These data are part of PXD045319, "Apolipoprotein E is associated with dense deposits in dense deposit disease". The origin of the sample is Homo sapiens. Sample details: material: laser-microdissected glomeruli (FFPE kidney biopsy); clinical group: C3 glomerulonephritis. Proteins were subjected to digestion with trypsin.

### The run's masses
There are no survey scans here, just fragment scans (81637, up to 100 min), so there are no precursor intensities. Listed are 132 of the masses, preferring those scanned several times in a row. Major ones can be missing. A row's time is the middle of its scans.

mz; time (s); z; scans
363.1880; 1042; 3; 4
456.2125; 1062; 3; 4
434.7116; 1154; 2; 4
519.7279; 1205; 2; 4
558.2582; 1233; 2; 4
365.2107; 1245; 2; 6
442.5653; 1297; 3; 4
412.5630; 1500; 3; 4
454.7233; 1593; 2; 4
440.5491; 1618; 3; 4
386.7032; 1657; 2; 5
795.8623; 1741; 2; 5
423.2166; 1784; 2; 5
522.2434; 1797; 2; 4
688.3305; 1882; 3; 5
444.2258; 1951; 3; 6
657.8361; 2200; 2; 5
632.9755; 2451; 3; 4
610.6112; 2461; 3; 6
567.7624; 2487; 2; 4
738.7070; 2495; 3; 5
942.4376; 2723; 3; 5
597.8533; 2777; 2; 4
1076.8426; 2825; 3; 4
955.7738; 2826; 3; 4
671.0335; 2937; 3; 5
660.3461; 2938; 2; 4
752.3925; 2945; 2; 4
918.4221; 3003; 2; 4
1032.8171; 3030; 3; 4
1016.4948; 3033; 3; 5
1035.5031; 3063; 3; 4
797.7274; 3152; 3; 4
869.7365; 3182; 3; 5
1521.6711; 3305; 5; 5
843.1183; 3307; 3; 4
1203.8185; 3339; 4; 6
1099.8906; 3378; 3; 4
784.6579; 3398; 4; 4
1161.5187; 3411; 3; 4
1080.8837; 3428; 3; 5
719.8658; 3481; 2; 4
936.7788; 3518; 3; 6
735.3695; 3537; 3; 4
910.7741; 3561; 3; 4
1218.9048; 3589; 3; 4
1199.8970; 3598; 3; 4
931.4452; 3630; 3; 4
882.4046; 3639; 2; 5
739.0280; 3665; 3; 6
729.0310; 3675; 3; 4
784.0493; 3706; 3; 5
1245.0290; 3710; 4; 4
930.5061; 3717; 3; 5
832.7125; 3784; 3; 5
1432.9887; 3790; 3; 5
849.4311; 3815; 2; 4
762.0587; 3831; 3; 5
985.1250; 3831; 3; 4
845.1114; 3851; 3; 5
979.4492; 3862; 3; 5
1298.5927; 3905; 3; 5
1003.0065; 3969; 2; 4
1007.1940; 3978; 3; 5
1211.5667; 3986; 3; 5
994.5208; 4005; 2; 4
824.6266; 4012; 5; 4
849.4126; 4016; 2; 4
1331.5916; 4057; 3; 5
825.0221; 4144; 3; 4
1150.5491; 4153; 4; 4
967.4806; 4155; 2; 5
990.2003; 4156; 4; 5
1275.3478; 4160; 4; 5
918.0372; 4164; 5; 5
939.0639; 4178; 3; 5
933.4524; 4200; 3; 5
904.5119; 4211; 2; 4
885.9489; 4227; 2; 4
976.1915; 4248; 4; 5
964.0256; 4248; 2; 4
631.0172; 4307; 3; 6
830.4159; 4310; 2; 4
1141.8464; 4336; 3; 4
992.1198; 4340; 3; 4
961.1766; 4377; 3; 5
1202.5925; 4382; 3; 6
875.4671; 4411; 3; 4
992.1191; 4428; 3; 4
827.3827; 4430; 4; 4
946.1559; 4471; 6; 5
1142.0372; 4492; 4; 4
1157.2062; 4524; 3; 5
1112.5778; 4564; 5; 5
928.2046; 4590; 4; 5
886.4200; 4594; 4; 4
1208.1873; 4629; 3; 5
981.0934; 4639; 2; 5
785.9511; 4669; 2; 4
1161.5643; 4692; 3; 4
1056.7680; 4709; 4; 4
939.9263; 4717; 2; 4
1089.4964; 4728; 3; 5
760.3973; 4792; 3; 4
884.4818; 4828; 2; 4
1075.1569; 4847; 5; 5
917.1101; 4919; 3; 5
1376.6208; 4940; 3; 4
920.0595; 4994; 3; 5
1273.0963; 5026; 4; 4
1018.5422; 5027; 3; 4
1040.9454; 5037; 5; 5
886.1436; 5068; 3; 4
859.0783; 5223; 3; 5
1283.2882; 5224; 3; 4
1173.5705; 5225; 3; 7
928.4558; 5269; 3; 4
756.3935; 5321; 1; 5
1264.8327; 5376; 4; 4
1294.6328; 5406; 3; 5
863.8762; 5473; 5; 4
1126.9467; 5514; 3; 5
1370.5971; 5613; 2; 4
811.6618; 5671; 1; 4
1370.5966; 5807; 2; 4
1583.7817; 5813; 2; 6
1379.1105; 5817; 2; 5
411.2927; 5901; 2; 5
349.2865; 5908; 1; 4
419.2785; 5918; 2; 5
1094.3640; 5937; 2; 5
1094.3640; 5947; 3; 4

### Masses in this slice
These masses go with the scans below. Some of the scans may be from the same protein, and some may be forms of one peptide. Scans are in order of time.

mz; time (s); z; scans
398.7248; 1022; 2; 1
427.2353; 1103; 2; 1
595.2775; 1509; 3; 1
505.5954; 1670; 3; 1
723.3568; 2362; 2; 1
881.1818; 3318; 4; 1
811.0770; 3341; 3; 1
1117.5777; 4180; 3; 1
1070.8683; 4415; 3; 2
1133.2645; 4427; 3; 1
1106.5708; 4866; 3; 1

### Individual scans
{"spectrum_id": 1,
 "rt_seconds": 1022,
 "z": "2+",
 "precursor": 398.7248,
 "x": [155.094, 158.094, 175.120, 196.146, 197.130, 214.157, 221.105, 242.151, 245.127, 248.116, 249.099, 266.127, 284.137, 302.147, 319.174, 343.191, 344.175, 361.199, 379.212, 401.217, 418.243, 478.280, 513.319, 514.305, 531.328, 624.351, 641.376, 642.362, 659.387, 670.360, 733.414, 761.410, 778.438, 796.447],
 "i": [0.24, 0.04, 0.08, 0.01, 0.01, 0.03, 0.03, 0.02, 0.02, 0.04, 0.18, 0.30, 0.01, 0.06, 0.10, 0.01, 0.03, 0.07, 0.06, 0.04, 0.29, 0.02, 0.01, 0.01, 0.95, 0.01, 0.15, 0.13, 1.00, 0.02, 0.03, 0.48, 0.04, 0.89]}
Fragment ions: y1 = 175.120; y3 = 319.174; y4 = 418.243; y5 = 531.328; y6 = 659.387; b2 = 266.127; b3 = 379.212; b4 = 478.280; y1-17 = 158.094; y2-17 = 245.127; y3-17 = 302.147; y4-17 = 401.217; y5-18 = 513.319; y5-17 = 514.305; y6-18 = 641.376; y6-17 = 642.362; b2-18 = 248.116; b2-17 = 249.099; b3-18 = 361.199; precursor = 796.447; int. QI-28 = 214.157; int. QI = 242.151
Likeliest peptide: HQIVGSR 99%

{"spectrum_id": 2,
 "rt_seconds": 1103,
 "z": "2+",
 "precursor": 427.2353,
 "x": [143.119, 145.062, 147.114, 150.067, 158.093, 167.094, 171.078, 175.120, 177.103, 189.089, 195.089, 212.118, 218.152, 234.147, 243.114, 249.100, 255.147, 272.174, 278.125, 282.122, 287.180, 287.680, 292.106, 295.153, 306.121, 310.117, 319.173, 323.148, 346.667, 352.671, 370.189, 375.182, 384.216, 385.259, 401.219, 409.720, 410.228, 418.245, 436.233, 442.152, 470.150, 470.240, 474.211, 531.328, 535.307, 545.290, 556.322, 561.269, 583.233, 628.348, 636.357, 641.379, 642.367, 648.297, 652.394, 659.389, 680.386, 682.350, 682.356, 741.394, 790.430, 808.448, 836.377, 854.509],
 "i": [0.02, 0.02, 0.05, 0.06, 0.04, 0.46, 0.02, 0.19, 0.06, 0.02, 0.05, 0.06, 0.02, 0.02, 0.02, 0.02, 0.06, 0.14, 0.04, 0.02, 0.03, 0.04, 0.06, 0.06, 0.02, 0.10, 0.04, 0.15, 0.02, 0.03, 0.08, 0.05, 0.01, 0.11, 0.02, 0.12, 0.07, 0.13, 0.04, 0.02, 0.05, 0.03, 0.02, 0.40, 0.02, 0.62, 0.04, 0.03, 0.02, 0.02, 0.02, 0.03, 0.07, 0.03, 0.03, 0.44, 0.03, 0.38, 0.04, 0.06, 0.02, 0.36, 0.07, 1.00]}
Relative to scan 1, this peptide measures about 57.02 Da heavier. Recurring here: scan 1's y1, y3, y4, y5 and y6. Moved by the same mass: scan 1's b2 to 323.148, b3 to 436.233, b4 to 535.307.
Fragment ions: y1 = 175.120; y3 = 319.173; y4 = 418.245; y5 = 531.328; y6 = 659.389; b2 = 323.148; b3 = 436.233; b4 = 535.307; y1-17 = 158.093; y4-17 = 401.219; y6-18 = 641.379; y6-17 = 642.367; b2-17 = 306.121; a1 = 167.094; a2 = 295.153
Likeliest peptide: H(cam)QIVGSR 50% or (cam)-HQIVGSR 40%
The fragments leave the site open.

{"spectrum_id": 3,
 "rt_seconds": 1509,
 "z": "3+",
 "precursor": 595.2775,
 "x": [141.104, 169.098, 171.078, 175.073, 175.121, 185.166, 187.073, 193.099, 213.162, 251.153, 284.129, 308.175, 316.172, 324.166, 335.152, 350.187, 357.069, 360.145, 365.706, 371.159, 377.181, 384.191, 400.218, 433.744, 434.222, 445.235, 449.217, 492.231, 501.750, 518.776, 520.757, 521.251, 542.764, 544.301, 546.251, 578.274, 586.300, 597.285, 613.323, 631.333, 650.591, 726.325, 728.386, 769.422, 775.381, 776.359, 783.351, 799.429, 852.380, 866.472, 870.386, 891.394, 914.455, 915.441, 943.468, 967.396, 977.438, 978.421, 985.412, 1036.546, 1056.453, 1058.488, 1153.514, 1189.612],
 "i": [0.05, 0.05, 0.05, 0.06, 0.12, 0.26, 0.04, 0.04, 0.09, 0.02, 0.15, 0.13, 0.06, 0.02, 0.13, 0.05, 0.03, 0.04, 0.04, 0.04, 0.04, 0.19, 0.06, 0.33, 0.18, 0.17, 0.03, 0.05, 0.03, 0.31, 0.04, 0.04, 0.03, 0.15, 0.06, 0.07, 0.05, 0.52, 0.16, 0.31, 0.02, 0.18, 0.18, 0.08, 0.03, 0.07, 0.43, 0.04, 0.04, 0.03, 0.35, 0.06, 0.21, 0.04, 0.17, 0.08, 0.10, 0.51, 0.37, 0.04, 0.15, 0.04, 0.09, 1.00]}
Fragment ions: y1 = 175.121; y2 = 335.152; y3 = 434.222; y4 = 597.285; y5 = 726.325; y6 = 783.351; y7 = 870.386; y8 = 985.412; y9 = 1056.453; y10 = 1153.514; b2 = 308.175; b3 = 445.235; b4 = 544.301; b5 = 631.333; b5(2+) = 316.172; b6 = 728.386; b7 = 799.429; b7(2+) = 400.218; b8 = 914.455; y7-18 = 852.380; y8-18 = 967.396; b5-18 = 613.323; b10-18(2+) = 520.757; int. PA-28 = 141.104; int. PA = 169.098; int. AD = 187.073; int. PAD = 284.129; int. SPAD = 371.159
Likeliest peptide: (cam)-LHHVSPADSGEYVC(cam)R 70% or another sequence or form 30%

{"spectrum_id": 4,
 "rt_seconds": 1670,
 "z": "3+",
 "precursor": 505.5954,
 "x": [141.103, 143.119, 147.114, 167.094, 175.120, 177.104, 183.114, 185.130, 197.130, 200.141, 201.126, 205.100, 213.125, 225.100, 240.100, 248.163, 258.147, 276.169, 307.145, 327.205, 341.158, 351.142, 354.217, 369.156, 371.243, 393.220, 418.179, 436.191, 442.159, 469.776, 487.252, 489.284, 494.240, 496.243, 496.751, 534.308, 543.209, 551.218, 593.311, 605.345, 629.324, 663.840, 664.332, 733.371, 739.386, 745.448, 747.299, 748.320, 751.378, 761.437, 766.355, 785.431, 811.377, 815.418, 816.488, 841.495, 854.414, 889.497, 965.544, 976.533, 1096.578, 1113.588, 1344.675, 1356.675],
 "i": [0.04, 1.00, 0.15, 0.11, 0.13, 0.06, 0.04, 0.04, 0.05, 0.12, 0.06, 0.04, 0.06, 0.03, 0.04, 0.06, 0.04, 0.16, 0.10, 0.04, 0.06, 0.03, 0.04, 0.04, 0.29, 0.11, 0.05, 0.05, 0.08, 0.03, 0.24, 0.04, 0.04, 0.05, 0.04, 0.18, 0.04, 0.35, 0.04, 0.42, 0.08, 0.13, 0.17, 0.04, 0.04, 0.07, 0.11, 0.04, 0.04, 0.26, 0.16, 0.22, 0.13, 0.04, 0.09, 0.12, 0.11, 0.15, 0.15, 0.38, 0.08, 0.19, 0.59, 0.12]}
Fragment ions: y1 = 175.120; y3 = 371.243; y4 = 534.308; y5 = 605.345; y7 = 761.437; y8 = 889.497; y9 = 976.533; y10 = 1113.588; y12(2+) = 629.324; y13 = 1344.675; b2 = 258.147; b8 = 811.377; y3-17 = 354.217; y13-18(2+) = 663.840; y13-17(2+) = 664.332; a1 = 143.119; int. PV = 197.130; int. SH = 225.100; int. SGSH = 369.156
Likeliest peptide: (cam)-LSGSHSQGVAYPVR 50% or LSGSH(cam)SQGVAYPVR 15% or another sequence or form 35%
The fragments leave the site open.

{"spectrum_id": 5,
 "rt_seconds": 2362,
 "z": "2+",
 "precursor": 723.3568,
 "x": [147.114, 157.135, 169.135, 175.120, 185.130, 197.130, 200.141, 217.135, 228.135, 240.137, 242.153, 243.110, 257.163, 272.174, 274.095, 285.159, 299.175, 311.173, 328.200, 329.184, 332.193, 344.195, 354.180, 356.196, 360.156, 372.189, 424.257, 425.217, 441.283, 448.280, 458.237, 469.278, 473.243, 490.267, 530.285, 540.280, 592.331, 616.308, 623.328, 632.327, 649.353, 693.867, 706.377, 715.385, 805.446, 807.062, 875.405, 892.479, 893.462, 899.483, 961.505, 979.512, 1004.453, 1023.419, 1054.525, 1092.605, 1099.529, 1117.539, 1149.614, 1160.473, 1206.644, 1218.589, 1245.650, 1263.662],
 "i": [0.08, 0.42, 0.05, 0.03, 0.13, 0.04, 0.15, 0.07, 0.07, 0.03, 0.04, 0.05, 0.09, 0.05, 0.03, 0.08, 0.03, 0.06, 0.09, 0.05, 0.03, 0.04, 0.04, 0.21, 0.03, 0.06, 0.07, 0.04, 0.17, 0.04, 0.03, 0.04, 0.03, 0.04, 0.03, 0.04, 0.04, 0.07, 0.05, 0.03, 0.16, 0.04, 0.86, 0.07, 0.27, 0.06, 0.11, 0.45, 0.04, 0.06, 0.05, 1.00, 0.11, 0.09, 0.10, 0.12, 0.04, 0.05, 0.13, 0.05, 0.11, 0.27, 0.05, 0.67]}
Fragment ions: y1 = 175.120; y2 = 272.174; y4 = 458.237; y6 = 616.308; y7 = 715.385; y8 = 875.405; y9 = 1004.453; y10 = 1117.539; y11 = 1218.589; b2 = 228.135; b3 = 329.184; y10-18 = 1099.529; b3-18 = 311.173; b4-18 = 424.257; a2 = 200.141
Likeliest peptide: (cam)-AVTLEC(cam)VSAGEPR 70% or another sequence or form 30%

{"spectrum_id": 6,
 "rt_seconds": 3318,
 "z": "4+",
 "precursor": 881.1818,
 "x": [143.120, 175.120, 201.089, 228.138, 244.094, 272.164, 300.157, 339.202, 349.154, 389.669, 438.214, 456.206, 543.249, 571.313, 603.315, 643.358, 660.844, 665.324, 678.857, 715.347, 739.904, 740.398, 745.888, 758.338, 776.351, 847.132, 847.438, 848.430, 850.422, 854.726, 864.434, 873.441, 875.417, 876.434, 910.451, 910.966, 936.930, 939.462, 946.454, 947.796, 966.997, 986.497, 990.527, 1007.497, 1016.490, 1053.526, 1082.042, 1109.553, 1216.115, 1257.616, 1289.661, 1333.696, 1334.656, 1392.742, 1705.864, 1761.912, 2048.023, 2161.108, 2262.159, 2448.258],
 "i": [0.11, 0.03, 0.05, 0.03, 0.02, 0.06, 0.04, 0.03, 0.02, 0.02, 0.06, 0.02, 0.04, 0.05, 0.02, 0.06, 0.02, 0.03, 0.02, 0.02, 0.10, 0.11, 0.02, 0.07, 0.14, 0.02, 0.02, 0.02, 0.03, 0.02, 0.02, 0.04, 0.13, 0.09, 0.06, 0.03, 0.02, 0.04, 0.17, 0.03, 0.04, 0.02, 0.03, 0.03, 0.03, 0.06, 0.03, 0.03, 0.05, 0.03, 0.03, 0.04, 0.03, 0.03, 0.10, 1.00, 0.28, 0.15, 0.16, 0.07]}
Fragment ions: y10(2+) = 603.315; y12 = 1333.696; y15 = 1705.864; y16(2+) = 910.451; y17(2+) = 966.997; y18 = 2048.023; y19 = 2161.108; y20 = 2262.159; b2 = 300.157; b7 = 776.351; b8 = 875.417; b9 = 946.454; b4-18 = 456.206; b5-18 = 543.249; b7-18 = 758.338; a1 = 143.120; a2 = 272.164
Likeliest peptide: (cam)-IESSSSQVAEGQTLDLNC(cam)LVAGQAHAQVTWHK 40% or another sequence or form 60%

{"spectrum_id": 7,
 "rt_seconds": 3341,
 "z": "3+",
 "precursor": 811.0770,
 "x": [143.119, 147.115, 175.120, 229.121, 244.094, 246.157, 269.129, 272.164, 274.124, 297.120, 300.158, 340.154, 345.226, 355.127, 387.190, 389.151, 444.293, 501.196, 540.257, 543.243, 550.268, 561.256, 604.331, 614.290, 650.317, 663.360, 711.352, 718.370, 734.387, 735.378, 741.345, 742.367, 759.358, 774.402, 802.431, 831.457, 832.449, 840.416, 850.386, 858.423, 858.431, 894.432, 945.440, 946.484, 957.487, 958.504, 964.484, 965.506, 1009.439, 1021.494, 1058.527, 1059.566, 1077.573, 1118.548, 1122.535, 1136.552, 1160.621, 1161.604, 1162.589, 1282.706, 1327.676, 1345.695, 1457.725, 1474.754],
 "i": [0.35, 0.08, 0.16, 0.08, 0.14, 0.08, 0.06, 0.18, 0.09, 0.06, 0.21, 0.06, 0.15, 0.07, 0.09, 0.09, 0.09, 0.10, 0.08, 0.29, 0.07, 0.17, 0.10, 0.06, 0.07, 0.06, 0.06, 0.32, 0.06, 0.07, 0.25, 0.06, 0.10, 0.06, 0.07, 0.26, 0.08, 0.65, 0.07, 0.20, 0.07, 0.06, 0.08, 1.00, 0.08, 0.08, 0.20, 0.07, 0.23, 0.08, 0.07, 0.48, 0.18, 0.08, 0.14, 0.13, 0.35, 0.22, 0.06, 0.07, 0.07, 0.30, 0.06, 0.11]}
Fragment ions: y1 = 175.120; y2 = 246.157; y3 = 345.226; y4 = 444.293; y5 = 604.331; y6 = 718.370; y7 = 831.457; y8 = 946.484; y9 = 1059.566; y10 = 1160.621; y12 = 1345.695; y13 = 1474.754; b2 = 300.158; b3 = 387.190; b5 = 561.256; b7 = 759.358; b8 = 858.423; b9 = 957.487; y12-18 = 1327.676; y13-17 = 1457.725; b5-18 = 543.243; b7-18 = 741.345; b8-18 = 840.416; a1 = 143.119; a2 = 272.164; int. VE = 229.121
Likeliest peptide: (cam)-IESSSPTVVEGQTLDLNC(cam)VVAR 60% or IE(cam)SSSPTVVEGQTLDLNC(cam)VVAR 10% or another sequence or form 30%
The fragments leave the site open.

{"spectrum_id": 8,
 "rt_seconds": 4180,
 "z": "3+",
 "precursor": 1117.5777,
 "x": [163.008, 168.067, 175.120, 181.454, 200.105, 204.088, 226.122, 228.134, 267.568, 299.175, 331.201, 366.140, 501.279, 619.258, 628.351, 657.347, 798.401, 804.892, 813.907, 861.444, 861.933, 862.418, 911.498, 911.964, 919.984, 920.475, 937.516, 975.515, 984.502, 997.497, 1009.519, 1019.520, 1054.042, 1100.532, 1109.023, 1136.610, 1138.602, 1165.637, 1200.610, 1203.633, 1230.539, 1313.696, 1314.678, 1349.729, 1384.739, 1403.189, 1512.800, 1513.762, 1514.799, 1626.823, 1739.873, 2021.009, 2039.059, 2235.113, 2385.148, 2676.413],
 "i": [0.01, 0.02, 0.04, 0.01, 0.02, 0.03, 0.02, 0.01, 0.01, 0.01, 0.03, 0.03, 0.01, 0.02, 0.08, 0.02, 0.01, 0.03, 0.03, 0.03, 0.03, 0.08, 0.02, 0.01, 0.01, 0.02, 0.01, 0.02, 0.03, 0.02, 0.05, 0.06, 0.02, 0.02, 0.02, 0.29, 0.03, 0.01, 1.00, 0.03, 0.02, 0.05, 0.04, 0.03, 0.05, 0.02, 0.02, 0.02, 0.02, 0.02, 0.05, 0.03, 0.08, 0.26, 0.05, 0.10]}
Fragment ions: y1 = 175.120; y5 = 628.351; y7 = 862.418; y8 = 975.515; y10 = 1200.610; y11 = 1313.696; y11(2+) = 657.347; y12 = 1384.739; y13 = 1512.800; b6 = 619.258; b16 = 1626.823; b16(2+) = 813.907; b17 = 1739.873; b18(2+) = 919.984; b20(2+) = 1019.520; y8-64 = 911.498; y10-64 = 1136.610; b16-18(2+) = 804.892; b17-18(2+) = 861.444; b17-17(2+) = 861.933; b20-17 = 2021.009; int. QA = 200.105; int. PQ = 226.122; int. VQ = 228.134; int. VQA = 299.175
Likeliest peptide: C(cam)TATNAAGTTQSHVLLLVQALPQISM(ox)PQEVR 90%

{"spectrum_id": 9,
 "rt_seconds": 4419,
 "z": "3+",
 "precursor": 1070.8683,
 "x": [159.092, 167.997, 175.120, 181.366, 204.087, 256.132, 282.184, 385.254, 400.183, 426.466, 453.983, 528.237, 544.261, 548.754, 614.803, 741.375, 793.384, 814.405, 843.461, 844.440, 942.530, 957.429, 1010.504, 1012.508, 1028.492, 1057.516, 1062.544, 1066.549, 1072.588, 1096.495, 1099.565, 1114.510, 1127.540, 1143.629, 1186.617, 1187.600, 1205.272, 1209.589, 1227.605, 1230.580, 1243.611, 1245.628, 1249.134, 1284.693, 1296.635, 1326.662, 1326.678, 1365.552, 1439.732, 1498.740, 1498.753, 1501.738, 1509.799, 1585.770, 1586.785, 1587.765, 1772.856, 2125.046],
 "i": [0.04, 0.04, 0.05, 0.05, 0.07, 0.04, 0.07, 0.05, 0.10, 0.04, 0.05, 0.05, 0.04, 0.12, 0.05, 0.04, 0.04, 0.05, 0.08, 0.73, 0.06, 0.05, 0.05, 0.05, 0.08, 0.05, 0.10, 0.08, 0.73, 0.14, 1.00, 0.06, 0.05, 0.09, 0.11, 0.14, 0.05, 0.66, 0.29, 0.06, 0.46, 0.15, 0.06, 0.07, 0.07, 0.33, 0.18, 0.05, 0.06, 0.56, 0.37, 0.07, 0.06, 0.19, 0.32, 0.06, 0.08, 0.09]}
Fragment ions: y1 = 175.120; y3 = 385.254; y8 = 844.440; y11 = 1099.565; y12 = 1186.617; y13 = 1243.611; y16 = 1498.740; y17 = 1585.770; y17(2+) = 793.384; y26(2+) = 1249.134; y27(2+) = 1284.693; b5 = 528.237; b11 = 1114.510; b12 = 1227.605; b13 = 1326.662; b14 = 1439.732; y14-18 = 1296.635; y16-17(2+) = 741.375; b11-18 = 1096.495; b12-18 = 1209.589; int. PSA = 256.132; int. PSAGS = 400.183; y17 13C = 1586.785
Likeliest peptide: AN(deam)NNIDALEASIVISVSPSAGSPSAPGSSMPIR 35% or ANN(deam)NIDALEASIVISVSPSAGSPSAPGSSMPIR 30% or ANNN(deam)IDALEASIVISVSPSAGSPSAPGSSMPIR 20%
The fragments leave the site open.

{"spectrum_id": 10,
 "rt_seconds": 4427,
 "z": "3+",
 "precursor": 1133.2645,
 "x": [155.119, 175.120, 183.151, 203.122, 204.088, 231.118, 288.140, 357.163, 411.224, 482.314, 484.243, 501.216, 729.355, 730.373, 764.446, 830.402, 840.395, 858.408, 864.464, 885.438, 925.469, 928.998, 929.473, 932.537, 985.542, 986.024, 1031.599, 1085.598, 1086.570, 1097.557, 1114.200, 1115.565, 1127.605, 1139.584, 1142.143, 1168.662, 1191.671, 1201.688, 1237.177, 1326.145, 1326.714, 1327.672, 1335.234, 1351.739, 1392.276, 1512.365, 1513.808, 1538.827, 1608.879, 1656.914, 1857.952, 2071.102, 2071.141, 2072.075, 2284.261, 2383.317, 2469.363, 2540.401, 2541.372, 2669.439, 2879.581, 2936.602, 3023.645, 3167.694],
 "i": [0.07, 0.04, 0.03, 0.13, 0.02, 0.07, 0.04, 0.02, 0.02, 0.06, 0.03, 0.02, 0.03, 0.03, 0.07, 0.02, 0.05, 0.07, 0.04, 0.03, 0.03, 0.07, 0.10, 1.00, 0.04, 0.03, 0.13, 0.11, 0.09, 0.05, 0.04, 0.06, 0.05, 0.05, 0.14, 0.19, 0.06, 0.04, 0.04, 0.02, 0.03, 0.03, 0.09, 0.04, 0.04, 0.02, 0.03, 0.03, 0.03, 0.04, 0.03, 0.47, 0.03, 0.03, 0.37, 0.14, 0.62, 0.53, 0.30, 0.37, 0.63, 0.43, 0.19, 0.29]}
Fragment ions: y1 = 175.120; y4 = 482.314; y8 = 764.446; y10 = 932.537; y11 = 1031.599; y12 = 1168.662; y18 = 1656.914; y19(2+) = 864.464; y20(2+) = 928.998; y21(2+) = 985.542; y22 = 2071.102; y23(2+) = 1085.598; y24(2+) = 1142.143; y25(2+) = 1191.671; y26 = 2469.363; y27 = 2540.401; y28 = 2669.439; y28(2+) = 1335.234; y30 = 2879.581; y31 = 2936.602; y32 = 3023.645; y34 = 3167.694; b2 = 231.118; b3 = 288.140; b8 = 729.355; b9 = 858.408; b12 = 1115.565; y28-17(2+) = 1326.714; b4-18 = 357.163; b6-18 = 501.216; b9-18 = 840.395; a2 = 203.122; precursor-17(3+) = 1127.605; int. PLEA = 411.224
Likeliest peptide: VMGSSGPLEASVLVTIEASGSSAVHVPAPGGAPPIR 99%

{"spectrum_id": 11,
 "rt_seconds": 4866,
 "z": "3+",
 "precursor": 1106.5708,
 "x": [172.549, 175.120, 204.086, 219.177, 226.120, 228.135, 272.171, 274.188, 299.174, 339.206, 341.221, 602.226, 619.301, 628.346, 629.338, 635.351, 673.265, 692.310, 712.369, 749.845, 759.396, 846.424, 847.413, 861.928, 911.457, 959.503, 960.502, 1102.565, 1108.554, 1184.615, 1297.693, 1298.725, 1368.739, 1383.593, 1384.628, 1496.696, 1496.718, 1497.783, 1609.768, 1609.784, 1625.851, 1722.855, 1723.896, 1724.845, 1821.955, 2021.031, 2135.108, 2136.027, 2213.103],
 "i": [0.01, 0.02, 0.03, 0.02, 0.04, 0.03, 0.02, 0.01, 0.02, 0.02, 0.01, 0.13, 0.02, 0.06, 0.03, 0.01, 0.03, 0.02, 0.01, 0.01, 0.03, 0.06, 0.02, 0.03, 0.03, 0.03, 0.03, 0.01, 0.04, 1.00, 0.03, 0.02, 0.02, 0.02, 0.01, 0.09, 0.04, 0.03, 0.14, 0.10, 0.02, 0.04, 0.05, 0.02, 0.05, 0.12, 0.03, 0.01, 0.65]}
Fragment ions: y1 = 175.120; y2 = 274.188; y5 = 628.346; y6 = 759.396; y7 = 846.424; y8 = 959.503; y10 = 1184.615; y11 = 1297.693; y12 = 1368.739; b6 = 602.226; b7 = 673.265; b14 = 1383.593; b14(2+) = 692.310; b15 = 1496.696; b16 = 1609.768; b17 = 1722.855; b17(2+) = 861.928; b18(2+) = 911.457; b20 = 2021.031; int. PQ = 226.120; int. VQ = 228.135; int. VQA = 299.174; int. LPQ = 339.206; int. LVQ = 341.221; y8 13C = 960.502
Likeliest peptide: C(cam)TATN(-nh3)AAGTTQSHVLLLVQALPQISMPQEVR 65% or another sequence or form 35%

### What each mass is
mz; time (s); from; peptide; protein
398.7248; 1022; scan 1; HQIVGSR; HSPG2
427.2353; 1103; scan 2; H(cam)QIVGSR (site uncertain); HSPG2
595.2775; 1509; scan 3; (cam)-LHHVSPADSGEYVC(cam)R (uncertain); HSPG2, if the peptide is right
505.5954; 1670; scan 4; (cam)-LSGSHSQGVAYPVR (uncertain); HSPG2, if the peptide is right
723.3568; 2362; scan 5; (cam)-AVTLEC(cam)VSAGEPR (uncertain); HSPG2, if the peptide is right
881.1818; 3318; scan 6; (cam)-IESSSSQVAEGQTLDLNC(cam)LVAGQAHAQVTWHK (only a guess); HSPG2, if the peptide is right
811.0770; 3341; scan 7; (cam)-IESSSPTVVEGQTLDLNC(cam)VVAR (uncertain); HSPG2, if the peptide is right
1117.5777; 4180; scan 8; C(cam)TATNAAGTTQSHVLLLVQALPQISM(ox)PQEVR; HSPG2
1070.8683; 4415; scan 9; AN(deam)NNIDALEASIVISVSPSAGSPSAPGSSMPIR (site uncertain); HSPG2
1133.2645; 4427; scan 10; VMGSSGPLEASVLVTIEASGSSAVHVPAPGGAPPIR; HSPG2
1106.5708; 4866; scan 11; C(cam)TATN(-nh3)AAGTTQSHVLLLVQALPQISMPQEVR (uncertain); HSPG2, if the peptide is right

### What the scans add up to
- Scans 1, 2, 8, 9 and 10: 4 peptides of Basement membrane-specific heparan sulfate proteoglycan core protein (HSPG2, P98160). These scans cover residues 2578-2584, 2698-2730, 2795-2830 and 3555-3585 of its 4391 residues. Scans 3, 4, 5, 6, 7 and 11 may belong here too.